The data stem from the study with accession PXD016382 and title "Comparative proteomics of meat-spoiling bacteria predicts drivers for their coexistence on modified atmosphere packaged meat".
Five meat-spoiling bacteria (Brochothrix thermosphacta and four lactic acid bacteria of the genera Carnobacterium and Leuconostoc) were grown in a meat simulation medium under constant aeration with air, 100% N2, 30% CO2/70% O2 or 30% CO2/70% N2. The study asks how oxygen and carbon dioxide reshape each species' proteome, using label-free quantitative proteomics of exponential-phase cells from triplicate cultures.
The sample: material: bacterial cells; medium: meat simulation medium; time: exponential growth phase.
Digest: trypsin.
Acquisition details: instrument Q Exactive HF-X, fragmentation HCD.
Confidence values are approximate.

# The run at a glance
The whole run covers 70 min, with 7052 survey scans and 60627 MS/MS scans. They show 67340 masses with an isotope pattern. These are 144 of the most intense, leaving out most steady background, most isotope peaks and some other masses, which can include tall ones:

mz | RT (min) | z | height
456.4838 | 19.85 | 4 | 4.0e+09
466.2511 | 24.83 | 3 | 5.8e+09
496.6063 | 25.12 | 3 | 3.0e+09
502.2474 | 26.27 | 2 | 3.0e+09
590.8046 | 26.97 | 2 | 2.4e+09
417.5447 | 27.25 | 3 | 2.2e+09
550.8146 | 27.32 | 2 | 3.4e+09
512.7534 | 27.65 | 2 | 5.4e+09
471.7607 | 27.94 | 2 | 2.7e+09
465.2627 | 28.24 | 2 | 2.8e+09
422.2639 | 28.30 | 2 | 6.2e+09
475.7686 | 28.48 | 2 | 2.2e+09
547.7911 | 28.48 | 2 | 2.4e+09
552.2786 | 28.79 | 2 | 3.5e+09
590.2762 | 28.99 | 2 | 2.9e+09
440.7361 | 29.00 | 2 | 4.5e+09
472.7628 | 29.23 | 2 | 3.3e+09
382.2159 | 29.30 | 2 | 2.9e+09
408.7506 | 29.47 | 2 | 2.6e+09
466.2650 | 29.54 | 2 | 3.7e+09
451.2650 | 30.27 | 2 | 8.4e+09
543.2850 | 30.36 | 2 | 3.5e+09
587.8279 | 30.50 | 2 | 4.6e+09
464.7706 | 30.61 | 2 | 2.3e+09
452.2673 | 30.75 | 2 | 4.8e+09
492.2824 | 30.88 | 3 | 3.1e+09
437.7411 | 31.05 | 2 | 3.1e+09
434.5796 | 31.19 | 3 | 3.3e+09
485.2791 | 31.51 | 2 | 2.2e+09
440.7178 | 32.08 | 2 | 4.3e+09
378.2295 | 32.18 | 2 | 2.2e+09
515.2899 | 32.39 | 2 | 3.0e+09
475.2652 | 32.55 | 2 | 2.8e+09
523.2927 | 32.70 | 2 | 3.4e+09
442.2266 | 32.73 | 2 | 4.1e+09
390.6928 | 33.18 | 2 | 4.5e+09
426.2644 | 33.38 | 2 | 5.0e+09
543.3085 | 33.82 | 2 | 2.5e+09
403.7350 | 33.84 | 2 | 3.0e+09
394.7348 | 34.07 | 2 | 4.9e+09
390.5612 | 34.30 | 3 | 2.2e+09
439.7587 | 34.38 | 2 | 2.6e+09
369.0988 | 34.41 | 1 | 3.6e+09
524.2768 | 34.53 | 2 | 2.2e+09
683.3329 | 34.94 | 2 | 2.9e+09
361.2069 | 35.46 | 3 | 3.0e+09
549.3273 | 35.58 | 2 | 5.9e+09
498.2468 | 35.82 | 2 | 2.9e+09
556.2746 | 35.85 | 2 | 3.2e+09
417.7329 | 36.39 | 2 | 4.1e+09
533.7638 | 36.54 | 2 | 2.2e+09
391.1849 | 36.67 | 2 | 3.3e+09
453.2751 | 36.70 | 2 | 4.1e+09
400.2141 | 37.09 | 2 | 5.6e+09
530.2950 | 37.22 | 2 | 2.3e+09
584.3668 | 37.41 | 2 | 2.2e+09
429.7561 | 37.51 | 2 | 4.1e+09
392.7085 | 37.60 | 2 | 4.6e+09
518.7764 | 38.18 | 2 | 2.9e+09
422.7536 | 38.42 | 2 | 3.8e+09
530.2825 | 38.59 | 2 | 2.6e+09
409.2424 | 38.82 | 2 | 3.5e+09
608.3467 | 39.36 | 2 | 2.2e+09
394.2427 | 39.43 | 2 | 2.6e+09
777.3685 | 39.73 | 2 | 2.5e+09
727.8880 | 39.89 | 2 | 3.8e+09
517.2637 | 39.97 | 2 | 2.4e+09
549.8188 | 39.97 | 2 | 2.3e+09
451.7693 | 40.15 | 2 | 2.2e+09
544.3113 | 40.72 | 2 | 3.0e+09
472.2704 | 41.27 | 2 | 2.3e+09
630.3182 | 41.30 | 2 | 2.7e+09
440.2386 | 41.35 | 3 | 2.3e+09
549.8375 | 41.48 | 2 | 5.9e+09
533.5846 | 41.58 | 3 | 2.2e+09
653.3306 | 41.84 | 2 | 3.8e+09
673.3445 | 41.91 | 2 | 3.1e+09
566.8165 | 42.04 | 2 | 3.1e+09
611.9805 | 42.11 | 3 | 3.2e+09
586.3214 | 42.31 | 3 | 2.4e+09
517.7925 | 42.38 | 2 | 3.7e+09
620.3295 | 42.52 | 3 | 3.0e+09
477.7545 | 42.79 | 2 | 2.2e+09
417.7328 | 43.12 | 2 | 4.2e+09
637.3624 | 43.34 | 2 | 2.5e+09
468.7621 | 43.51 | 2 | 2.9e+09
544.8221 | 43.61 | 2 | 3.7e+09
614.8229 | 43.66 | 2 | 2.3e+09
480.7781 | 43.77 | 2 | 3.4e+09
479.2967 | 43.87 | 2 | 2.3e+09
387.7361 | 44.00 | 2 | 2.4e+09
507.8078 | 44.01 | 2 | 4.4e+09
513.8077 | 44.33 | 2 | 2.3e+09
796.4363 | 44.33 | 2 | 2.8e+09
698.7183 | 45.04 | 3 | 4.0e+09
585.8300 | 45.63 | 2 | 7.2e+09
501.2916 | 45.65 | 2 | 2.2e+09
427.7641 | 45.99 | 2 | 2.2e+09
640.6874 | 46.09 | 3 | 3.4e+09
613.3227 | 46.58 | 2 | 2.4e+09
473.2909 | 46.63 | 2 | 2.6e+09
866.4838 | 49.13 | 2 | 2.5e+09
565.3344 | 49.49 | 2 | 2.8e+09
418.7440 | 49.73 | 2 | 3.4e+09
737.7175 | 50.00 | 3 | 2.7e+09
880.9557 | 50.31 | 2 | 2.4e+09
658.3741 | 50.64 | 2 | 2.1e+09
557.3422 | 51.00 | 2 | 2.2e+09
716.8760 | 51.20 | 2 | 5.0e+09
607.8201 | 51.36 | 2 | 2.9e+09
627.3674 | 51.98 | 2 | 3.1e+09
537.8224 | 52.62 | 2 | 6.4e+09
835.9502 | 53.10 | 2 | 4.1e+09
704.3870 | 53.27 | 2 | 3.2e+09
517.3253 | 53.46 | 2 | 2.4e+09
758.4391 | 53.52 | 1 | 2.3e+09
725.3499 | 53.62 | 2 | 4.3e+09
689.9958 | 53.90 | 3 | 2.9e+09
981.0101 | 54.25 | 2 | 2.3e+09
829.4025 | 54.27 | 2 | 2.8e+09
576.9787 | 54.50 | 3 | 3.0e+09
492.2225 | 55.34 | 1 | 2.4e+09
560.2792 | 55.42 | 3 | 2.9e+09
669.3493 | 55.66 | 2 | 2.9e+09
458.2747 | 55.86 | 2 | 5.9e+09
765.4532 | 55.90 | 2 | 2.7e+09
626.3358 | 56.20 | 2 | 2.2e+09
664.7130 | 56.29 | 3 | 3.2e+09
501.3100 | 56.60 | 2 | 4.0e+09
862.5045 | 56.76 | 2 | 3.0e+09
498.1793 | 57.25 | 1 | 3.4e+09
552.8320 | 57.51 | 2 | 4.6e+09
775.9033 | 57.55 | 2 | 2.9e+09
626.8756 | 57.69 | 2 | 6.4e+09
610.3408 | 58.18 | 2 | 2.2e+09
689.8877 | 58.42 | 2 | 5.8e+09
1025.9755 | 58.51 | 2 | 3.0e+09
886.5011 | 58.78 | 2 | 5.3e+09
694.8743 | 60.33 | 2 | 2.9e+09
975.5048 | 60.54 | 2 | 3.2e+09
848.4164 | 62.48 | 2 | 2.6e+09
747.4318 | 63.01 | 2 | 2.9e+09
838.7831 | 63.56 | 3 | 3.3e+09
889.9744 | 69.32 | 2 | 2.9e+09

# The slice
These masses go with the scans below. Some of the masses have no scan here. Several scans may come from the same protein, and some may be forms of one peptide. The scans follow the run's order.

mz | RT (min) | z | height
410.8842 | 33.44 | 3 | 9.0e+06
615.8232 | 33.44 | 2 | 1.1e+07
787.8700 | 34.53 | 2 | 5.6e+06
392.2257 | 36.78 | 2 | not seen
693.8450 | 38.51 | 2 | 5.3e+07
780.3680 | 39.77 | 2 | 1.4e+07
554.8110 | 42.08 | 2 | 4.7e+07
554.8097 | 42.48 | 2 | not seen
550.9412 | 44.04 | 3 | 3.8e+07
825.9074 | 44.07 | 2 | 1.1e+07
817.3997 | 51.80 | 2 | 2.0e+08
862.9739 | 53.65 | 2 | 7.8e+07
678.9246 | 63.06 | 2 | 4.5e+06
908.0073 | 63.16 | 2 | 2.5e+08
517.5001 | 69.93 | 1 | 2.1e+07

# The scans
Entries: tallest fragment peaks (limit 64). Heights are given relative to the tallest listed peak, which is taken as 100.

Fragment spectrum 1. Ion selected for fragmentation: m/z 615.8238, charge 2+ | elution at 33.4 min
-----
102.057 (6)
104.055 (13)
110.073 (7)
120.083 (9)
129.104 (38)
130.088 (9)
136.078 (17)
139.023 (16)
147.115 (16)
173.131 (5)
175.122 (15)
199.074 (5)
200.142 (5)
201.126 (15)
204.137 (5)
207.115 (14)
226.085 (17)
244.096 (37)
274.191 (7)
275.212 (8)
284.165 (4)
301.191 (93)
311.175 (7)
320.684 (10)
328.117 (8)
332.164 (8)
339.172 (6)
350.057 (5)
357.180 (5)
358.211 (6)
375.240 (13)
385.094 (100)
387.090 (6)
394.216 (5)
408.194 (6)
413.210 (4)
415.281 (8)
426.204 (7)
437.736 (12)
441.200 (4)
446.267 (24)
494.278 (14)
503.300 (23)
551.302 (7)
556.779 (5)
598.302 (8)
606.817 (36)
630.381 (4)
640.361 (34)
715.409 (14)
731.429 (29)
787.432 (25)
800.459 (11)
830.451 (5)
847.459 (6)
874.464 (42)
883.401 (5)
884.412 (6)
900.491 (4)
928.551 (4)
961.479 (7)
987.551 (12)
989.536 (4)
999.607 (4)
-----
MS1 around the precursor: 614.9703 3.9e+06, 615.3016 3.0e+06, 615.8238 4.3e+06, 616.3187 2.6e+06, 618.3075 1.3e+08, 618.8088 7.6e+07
Proposed peptide: ENLSFHQTVR, high, 99%
From: Thymidylate kinase (tmk, A0A9Q3SU05)
What each peak is: 874.464 [y7+] | 244.096 [b2+] | 606.817 [prec-H2O++] | 640.361 [y5+] | 787.432 [y6+] | 503.300 [y4+] | 226.085 [b2-H2O+] | 175.122 [y1+] | 494.278 [y8++] | 375.240 [y3+] | 987.551 [y8+] | 437.736 [y7++] | 320.684 [y5++] | 120.083 [Imm-F] | 551.302 [y9++] | 274.191 [y2+] | 110.073 [Imm-H] | 426.204 [b4-H2O+] | 102.057 [a1+] | 339.172 [b3-H2O+] | 358.211 [y3-NH3+] | 357.180 [b3+] | 394.216 [y6++]

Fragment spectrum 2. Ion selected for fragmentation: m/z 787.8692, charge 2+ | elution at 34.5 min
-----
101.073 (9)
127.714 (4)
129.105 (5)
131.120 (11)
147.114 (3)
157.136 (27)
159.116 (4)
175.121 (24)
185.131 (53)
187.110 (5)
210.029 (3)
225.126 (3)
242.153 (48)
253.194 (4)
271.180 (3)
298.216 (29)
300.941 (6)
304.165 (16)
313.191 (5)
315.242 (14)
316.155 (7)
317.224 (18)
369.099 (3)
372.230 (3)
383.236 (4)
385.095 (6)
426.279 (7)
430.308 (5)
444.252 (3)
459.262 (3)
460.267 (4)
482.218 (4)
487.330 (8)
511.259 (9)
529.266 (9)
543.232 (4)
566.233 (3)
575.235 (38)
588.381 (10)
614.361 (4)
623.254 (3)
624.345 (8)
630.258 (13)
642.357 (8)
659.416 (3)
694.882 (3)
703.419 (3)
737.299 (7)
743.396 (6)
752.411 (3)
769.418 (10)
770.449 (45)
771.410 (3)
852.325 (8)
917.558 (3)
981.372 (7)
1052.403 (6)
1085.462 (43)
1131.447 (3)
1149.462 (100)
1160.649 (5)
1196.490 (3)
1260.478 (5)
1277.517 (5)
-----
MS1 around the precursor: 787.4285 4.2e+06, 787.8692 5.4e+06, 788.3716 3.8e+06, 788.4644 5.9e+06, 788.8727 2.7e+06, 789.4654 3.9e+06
Proposed peptide: AILQPAEDNGM[Oxidation]DER, high, 99%
From: Thymidylate kinase (tmk, A0A9Q3SU05)
What each peak is: 1149.462 [y10+] | 185.131 [b2+] | 242.153 [internal LQ] | 1085.462 [y10-CH4SO+] | 575.235 [y10++] | 298.216 [b3+] | 157.136 [a2+] | 175.121 [y1+] | 304.165 [y2+] | 630.258 [y11-H2O++] | 101.073 [Imm-Q] | 852.325 [y7+] | 981.372 [y8+] | 737.299 [y6+] | 426.279 [b4+] | 1052.403 [y9+] | 1277.517 [y11+] | 543.232 [y10-CH4SO++] | 623.254 [y5+] | 1131.447 [y10-H2O+] | 566.233 [y4+]

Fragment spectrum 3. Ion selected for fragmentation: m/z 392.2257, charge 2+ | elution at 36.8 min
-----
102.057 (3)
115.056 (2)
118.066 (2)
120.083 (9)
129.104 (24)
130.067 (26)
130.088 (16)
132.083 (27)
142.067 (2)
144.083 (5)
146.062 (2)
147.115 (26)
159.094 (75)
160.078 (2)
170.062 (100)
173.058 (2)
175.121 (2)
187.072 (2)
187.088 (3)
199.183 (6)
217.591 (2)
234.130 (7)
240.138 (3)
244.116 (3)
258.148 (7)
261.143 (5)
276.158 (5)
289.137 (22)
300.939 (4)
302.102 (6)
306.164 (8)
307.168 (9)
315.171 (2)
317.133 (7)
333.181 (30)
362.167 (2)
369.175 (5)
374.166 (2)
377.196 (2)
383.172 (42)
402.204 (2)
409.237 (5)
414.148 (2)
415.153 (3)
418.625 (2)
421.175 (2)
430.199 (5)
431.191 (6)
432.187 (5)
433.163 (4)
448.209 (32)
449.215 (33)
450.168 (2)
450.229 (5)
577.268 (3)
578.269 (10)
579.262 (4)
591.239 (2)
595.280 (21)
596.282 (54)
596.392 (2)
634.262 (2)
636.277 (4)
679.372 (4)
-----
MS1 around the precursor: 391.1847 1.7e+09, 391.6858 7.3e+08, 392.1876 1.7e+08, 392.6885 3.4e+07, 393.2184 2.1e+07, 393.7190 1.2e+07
Proposed peptide: unassigned

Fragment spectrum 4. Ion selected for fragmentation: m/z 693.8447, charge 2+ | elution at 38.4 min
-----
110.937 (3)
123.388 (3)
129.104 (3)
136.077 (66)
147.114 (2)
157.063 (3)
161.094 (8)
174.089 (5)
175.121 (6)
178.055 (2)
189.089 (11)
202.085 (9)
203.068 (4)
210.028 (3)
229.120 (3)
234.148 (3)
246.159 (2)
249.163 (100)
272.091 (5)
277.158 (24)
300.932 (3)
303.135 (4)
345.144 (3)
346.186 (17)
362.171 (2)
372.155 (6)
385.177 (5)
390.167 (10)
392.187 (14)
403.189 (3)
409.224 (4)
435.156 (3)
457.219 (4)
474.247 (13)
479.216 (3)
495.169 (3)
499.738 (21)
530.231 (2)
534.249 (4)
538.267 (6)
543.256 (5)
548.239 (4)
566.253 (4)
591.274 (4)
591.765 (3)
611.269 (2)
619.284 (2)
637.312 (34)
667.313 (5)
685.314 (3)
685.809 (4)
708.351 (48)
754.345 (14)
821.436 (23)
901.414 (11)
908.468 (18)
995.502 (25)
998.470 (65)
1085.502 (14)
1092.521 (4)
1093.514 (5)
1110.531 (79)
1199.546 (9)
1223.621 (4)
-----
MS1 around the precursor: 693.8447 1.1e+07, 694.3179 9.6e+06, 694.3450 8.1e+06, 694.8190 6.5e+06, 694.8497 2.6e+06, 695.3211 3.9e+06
Proposed peptide: YIDSSLAYQGGGR, high, 99%
From: Thymidylate kinase (tmk, A0A9Q3SU05)
What each peak is: 249.163 [a2+] | 1110.531 [y11+] | 136.077 [Imm-Y] | 708.351 [y7+] | 637.312 [y6+] | 995.502 [y10+] | 277.158 [b2+] | 821.436 [y8+] | 908.468 [y9+] | 346.186 [y4+] | 392.187 [b3+] | 474.247 [y5+] | 175.121 [y1+] | 1093.514 [y11-NH3+] | 548.239 [b5-H2O+] | 1092.521 [y11-H2O+] | 566.253 [b5+] | 457.219 [y5-NH3+] | 203.068 [internal DS] | 1223.621 [y12+] | 229.120 [internal ID] | 403.189 [internal IDSS] | 479.216 [b4+]
Probable second peptide in the scan: TSNSPFSEEYAR (2+), giving 189.089 [b2+] | 246.159 [y2+] | 303.135 [b3+] | 390.167 [b4+] | 409.224 [y3+] | 538.267 [y4+] | 667.313 [y5+] | 754.345 [y6+] | 901.414 [y7+] | 998.470 [y8+] | 1085.502 [y9+] | 1199.546 [y10+]

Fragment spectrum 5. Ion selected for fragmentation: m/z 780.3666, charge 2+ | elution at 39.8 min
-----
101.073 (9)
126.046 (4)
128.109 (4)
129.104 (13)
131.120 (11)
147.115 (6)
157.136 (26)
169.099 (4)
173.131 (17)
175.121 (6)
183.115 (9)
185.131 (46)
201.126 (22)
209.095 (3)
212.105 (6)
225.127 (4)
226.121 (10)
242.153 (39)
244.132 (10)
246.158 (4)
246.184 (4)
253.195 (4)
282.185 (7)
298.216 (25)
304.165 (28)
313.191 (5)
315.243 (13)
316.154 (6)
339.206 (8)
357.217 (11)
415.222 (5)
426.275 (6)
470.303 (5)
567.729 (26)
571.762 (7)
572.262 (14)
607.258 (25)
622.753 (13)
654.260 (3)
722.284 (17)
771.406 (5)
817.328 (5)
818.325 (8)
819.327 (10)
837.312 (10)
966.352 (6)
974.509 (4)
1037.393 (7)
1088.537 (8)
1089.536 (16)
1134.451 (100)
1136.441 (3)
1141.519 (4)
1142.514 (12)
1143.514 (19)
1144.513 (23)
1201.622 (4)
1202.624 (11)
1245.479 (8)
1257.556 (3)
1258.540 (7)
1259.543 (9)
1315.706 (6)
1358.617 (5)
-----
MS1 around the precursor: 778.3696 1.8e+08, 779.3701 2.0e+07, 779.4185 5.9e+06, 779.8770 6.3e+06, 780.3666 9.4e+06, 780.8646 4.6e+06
Compared with scan 2, the neutral mass is about 15.01 Da lighter. Recurring here: that scan's b2+, b3+, b4+, y1+ and y2+. Shifted by that mass: scan 2's y6+ to 722.284, y7+ to 837.312, y8+ to 966.352, y9+ to 1037.393, y10+ to 1134.451.
Proposed peptide: AILQPAEDN[Deamidated]GMDER, high, 99%
From: Thymidylate kinase (tmk, A0A9Q3SU05)
What each peak is: 1134.451 [y10+] | 185.131 [b2+] | 242.153 [internal LQ] | 304.165 [y2+] | 567.729 [y10++] | 157.136 [a2+] | 607.258 [y5+] | 298.216 [b3+] | 722.284 [y6+] | 622.753 [y11-H2O++] | 226.121 [internal QP] | 837.312 [y7+] | 101.073 [Imm-Q] | 1245.479 [y11-NH3+] | 339.206 [internal LQP] | 1037.393 [y9+] | 175.121 [y1+] | 426.275 [b4+] | 966.352 [y8+] | 1141.519 [b11+] | 169.099 [internal PA]

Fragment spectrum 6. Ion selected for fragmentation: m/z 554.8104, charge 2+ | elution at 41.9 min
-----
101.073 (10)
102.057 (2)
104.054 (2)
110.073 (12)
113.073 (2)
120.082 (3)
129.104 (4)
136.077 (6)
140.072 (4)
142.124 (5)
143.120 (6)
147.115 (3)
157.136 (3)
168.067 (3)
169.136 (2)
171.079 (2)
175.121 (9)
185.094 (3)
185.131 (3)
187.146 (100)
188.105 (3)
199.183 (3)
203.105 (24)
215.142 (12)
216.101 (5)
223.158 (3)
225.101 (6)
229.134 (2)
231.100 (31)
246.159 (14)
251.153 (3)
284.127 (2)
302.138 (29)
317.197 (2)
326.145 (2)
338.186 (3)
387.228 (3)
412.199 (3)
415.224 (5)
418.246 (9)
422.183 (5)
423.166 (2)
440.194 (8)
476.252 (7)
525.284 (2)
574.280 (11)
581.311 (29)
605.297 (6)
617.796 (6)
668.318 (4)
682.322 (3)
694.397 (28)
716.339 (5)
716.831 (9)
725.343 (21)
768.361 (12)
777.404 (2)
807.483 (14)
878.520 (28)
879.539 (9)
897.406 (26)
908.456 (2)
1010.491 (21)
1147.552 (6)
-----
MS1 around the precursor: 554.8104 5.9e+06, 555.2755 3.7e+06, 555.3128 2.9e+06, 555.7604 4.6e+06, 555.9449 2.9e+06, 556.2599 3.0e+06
Proposed peptide: TEALLYTAAR, high, 99%
From: Thymidylate kinase (tmk, A0A9Q3SU05)
What each peak is: 231.100 [b2+] | 302.138 [b3+] | 581.311 [y5+] | 694.397 [y6+] | 878.520 [y8+] | 203.105 [a2+] | 807.483 [y7+] | 246.159 [y2+] | 175.121 [y1+] | 418.246 [y4+] | 136.077 [Imm-Y] | 415.224 [b4+] | 387.228 [a4+] | 284.127 [b3-H2O+] | 102.057 [Imm-E] | 317.197 [y3+] | 229.134 [y2-NH3+]

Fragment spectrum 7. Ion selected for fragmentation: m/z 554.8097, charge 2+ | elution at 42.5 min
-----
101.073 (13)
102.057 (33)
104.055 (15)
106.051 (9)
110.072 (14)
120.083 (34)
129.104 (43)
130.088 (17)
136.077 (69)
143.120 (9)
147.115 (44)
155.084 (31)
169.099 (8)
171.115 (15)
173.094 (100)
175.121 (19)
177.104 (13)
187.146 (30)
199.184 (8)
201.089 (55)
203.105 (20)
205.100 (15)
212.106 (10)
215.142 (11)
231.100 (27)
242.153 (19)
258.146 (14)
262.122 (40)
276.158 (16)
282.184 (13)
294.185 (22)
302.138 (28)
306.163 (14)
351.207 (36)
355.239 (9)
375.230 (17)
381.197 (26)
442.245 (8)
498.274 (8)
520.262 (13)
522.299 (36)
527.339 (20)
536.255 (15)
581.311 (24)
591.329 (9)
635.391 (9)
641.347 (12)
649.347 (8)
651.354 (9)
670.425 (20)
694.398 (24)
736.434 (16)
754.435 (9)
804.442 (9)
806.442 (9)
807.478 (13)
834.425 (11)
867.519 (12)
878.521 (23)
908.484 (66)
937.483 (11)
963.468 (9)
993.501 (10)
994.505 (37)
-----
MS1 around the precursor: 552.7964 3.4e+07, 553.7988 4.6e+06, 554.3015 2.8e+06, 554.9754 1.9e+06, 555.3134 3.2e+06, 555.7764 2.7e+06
Same precursor as scan 6. The peaks in common include scan 6's b2+, b3+, y1+, y5+, y6+, y7+ and y8+.
Proposed peptide: TEALLYTAAR, high, 99%
From: Thymidylate kinase (tmk, A0A9Q3SU05)
What each peak is: 136.077 [Imm-Y] | 102.057 [Imm-E] | 302.138 [b3+] | 231.100 [b2+] | 581.311 [y5+] | 694.398 [y6+] | 878.521 [y8+] | 203.105 [a2+] | 175.121 [y1+] | 807.478 [y7+]

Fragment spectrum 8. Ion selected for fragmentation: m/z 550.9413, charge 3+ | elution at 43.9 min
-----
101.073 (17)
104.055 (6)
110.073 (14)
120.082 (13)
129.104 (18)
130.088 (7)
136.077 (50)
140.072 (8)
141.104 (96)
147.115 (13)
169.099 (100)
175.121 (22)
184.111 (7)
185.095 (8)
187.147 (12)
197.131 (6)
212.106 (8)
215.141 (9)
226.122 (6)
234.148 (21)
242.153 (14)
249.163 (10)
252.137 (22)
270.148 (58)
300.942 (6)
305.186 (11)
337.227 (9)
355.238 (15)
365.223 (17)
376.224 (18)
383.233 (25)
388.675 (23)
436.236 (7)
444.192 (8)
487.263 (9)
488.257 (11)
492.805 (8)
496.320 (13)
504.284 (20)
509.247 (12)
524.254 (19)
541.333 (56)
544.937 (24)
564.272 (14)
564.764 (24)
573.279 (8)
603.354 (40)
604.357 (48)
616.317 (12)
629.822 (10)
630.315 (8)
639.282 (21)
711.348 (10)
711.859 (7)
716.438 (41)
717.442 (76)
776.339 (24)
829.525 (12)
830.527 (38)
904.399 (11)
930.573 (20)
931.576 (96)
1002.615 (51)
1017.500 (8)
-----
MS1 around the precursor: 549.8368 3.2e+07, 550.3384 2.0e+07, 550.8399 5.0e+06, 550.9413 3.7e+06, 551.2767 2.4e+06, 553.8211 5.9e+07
Proposed peptide: QTYLQLQHDFSDR, high, 99%
From: Thymidylate kinase (tmk, A0A9Q3SU05)
What each peak is: 136.077 [Imm-Y] | 564.764 [y9-NH3++] | 544.937 [prec-H2O+++] | 776.339 [y6+] | 388.675 [y6++] | 175.121 [y1+] | 639.282 [y5+] | 524.254 [y4+] | 101.073 [a1+] | 355.238 [internal LQL] | 564.272 [y9-H2O++] | 110.073 [Imm-H] | 120.082 [Imm-F] | 509.247 [y8++] | 616.317 [b5-H2O+] | 904.399 [y7+] | 488.257 [b4-H2O+] | 629.822 [y10++] | 711.348 [y11++] | 444.192 [y7-NH3++] | 573.279 [y9++] | 1017.500 [y8+] | 212.106 [b2-H2O+]

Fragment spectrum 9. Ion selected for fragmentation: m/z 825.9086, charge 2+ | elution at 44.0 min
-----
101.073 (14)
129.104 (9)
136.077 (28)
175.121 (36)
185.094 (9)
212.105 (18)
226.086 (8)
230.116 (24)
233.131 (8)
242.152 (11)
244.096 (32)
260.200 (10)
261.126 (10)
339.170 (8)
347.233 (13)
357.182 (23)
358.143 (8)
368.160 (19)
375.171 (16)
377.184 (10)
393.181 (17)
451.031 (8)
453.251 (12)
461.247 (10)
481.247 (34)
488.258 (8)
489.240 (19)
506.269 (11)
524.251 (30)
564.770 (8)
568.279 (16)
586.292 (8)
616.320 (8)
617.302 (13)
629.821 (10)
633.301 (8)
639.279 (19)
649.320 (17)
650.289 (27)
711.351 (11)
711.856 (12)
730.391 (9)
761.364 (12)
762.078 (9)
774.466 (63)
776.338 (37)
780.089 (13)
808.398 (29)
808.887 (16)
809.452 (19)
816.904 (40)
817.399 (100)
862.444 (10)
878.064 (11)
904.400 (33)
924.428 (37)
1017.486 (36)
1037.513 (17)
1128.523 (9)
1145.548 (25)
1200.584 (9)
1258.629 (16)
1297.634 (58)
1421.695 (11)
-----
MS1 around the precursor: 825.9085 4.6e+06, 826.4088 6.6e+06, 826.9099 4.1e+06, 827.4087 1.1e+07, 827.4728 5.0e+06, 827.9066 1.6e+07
Same neutral mass as scan 8, in a different charge state and at about the same time. Shared peaks include scan 8's y1+, y4+, y5+, y6+, y7+, y8+, y10++ and y11++.
Proposed peptide: QTYLQLQHDFSDR, high, 99%
From: Thymidylate kinase (tmk, A0A9Q3SU05)
What each peak is: 817.399 [prec-NH3++] | 816.904 [prec-H2O++] | 776.338 [y6+] | 175.121 [y1+] | 1017.486 [y8+] | 904.400 [y7+] | 524.251 [y4+] | 136.077 [Imm-Y] | 1145.548 [y9+] | 230.116 [b2+] | 639.279 [y5+] | 489.240 [b4-NH3+] | 212.105 [b2-H2O+] | 393.181 [b3+] | 1258.629 [y10+] | 375.171 [b3-H2O+] | 101.073 [a1+] | 617.302 [b5-NH3+] | 711.856 [y11++ iso1] | 711.351 [y11++] | 242.152 [internal LQ] | 506.269 [b4+] | 1421.695 [y11+] | 377.184 [y3+] | 629.821 [y10++] | 1128.523 [y9-NH3+] | 730.391 [b6-NH3+] | 488.258 [b4-H2O+] | 616.320 [b5-H2O+]

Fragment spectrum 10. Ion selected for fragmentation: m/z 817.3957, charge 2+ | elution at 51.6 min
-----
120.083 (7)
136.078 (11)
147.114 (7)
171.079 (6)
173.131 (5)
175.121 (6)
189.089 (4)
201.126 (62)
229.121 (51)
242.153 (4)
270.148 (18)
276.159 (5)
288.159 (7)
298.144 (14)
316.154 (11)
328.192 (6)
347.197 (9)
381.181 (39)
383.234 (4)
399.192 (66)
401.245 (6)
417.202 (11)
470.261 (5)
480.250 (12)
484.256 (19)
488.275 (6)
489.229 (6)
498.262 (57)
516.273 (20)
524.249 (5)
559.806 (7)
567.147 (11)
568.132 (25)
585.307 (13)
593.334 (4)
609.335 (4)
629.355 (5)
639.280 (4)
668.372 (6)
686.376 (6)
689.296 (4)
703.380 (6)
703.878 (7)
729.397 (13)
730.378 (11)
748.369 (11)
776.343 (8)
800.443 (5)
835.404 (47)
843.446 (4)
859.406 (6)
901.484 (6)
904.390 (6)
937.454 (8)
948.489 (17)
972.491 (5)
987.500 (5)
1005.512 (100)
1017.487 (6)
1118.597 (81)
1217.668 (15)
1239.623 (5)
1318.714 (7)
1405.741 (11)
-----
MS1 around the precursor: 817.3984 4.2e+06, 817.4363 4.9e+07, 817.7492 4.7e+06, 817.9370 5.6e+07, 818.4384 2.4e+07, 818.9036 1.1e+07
Compared with scan 8, the neutral mass is about 17.03 Da lighter. Shared peaks include that scan's y1+, y4+, y5+, y6+, y7+ and y8+.
Proposed peptide: [Gln->pyro-Glu]-QTYLQLQHDFSDR, fairly high, 90%
From: Thymidylate kinase (tmk, A0A9Q3SU05)
What each peak is: 498.262 [b8++] | 730.378 [b6+] | 136.078 [Imm-Y] | 776.343 [y6+] | 120.083 [Imm-F] | 175.121 [y1+] | 489.229 [b4+] | 1017.487 [y8+] | 904.390 [y7+] | 524.249 [y4+] | 639.280 [y5+]
Probable second peptide in the scan: DISTVLGISYTHAEK (2+), giving 147.114 [y1+] | 229.121 [b2+] | 276.159 [y2+] | 316.154 [b3+] | 347.197 [y3+] | 417.202 [b4+] | 484.256 [y4+] | 516.273 [b5+] | 585.307 [y5+] | 629.355 [b6+] | 686.376 [b7+] | 748.369 [y6+] | 835.404 [y7+] | 948.489 [y8+] | 1005.512 [y9+] | 1118.597 [y10+] | 1217.668 [y11+] | 1318.714 [y12+] | 1405.741 [y13+]

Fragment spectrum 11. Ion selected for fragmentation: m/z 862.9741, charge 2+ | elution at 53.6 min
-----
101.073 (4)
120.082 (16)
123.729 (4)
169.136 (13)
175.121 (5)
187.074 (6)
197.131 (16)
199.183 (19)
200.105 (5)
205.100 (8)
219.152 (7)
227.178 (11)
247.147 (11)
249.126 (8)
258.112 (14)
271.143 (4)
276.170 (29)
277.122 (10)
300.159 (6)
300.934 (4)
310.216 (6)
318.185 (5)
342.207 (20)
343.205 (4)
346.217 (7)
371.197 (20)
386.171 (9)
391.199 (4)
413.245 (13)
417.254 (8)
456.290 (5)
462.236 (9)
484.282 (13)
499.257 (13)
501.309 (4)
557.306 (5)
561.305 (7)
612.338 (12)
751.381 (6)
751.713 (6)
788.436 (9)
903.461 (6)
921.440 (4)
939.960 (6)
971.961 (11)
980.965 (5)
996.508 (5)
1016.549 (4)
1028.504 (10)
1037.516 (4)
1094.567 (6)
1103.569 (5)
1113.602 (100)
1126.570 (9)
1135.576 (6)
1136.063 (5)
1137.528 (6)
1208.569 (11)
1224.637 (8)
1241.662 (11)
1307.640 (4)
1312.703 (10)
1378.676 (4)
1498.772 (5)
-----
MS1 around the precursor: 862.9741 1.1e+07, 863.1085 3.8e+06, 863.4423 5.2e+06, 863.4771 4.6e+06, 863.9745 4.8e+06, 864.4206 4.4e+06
Proposed peptide: LIDAAQPLDQVVADTR, high, 99%
From: a variant or close relative of Thymidylate kinase (tmk, A0A9Q3SU05)
What each peak is: 1113.602 [y10+] | 276.170 [y2+] | 371.197 [internal IDAA] | 342.207 [b3+] | 199.183 [a2+] | 258.112 [internal DAA] | 484.282 [b5+] | 413.245 [b4+] | 612.338 [b6+] | 1241.662 [y11+] | 227.178 [b2+] | 1312.703 [y12+] | 788.436 [y7+] | 462.236 [y4+] | 386.171 [internal DAAQ] | 1224.637 [y11-NH3+] | 561.305 [y5+] | 300.159 [internal IDA] | 903.461 [y8+] | 187.074 [internal DA] | 175.121 [y1+] | 557.306 [y10++] | 200.105 [internal AQ] | 1498.772 [y14+] | 456.290 [a5+] | 271.143 [internal AAQ] | 101.073 [Imm-Q] | 1016.549 [y9+] | 391.199 [y3+]
Probable second peptide in the scan: FVVAVADENYNVVER (2+), giving 247.147 [b2+] | 346.217 [b3+] | 417.254 [b4+] | 1137.528 [y9+] | 1208.569 [y10+] | 1307.640 [y11+] | 1378.676 [y12+]

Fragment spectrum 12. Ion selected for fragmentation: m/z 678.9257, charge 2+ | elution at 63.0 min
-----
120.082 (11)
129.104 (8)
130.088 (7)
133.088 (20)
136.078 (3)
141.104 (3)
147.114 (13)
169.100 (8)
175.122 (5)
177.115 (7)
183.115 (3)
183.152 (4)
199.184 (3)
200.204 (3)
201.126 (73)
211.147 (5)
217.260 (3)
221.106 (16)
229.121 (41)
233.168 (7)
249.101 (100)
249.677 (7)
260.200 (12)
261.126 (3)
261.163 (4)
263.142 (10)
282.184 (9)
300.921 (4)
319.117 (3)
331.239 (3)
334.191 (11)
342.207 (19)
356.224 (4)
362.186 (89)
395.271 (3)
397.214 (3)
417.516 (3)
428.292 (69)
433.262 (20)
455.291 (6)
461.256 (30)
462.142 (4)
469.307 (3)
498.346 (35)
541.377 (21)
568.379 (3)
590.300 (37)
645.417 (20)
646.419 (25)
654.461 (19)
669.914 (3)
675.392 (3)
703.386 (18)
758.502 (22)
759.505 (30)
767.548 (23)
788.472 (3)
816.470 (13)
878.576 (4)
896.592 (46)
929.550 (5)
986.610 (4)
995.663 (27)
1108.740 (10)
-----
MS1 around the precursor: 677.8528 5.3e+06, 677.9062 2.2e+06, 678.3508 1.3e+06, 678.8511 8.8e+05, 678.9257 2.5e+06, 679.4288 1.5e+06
Proposed peptide: [Gln->pyro-Glu]-QHLVEIILPALK, high, 99%
From: Thymidylate kinase (tmk, A0A9Q3SU05)
What each peak is: 249.101 [b2+] | 362.186 [b3+] | 201.126 [internal VE-CO] | 428.292 [y4+] | 896.592 [y8+] | 229.121 [internal VE] | 590.300 [b5+] | 461.256 [b4+] | 995.663 [y9+] | 767.548 [y7+] | 541.377 [y5+] | 433.262 [a4+] | 654.461 [y6+] | 342.207 [internal LVE] | 703.386 [b6+] | 221.106 [a2+] | 816.470 [b7+] | 147.114 [y1+] | 260.200 [y2+] | 334.191 [a3+] | 1108.740 [y10+] | 282.184 [internal LPA] | 129.104 [y1-H2O+] | 169.100 [internal PA] | 130.088 [y1-NH3+] | 455.291 [internal LVEI] | 929.550 [b8+] | 211.147 [internal LP] | 356.224 [internal EII] | 878.576 [y8-H2O+] | 183.152 [internal LP-CO] | 469.307 [internal EIIL] | 141.104 [internal PA-CO] | 788.472 [a7+] | 395.271 [internal ILPA] | 669.914 [prec-H2O++] | 675.392 [a6+] | 331.239 [y3+]

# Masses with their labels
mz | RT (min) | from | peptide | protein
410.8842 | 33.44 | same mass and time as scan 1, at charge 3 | ENLSFHQTVR | tmk
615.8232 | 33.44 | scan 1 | ENLSFHQTVR | tmk
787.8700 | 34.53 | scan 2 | AILQPAEDNGM[Oxidation]DER | tmk
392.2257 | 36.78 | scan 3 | unknown | -
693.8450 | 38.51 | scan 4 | YIDSSLAYQGGGR | tmk
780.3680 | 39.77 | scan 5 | AILQPAEDN[Deamidated]GMDER | tmk
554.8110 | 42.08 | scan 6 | TEALLYTAAR | tmk
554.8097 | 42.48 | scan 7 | TEALLYTAAR | tmk
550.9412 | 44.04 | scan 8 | QTYLQLQHDFSDR | tmk
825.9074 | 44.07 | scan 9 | QTYLQLQHDFSDR | tmk
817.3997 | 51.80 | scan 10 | [Gln->pyro-Glu]-QTYLQLQHDFSDR | tmk
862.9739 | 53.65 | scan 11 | LIDAAQPLDQVVADTR | a variant or close relative of tmk
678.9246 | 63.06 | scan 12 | [Gln->pyro-Glu]-QHLVEIILPALK | tmk
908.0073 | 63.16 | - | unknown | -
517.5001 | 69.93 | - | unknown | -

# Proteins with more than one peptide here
- Scans 1, 2, 4, 5, 6, 7, 8, 9, 10, 11 and 12: 7 peptides of Thymidylate kinase (tmk, A0A9Q3SU05) or of its close relatives.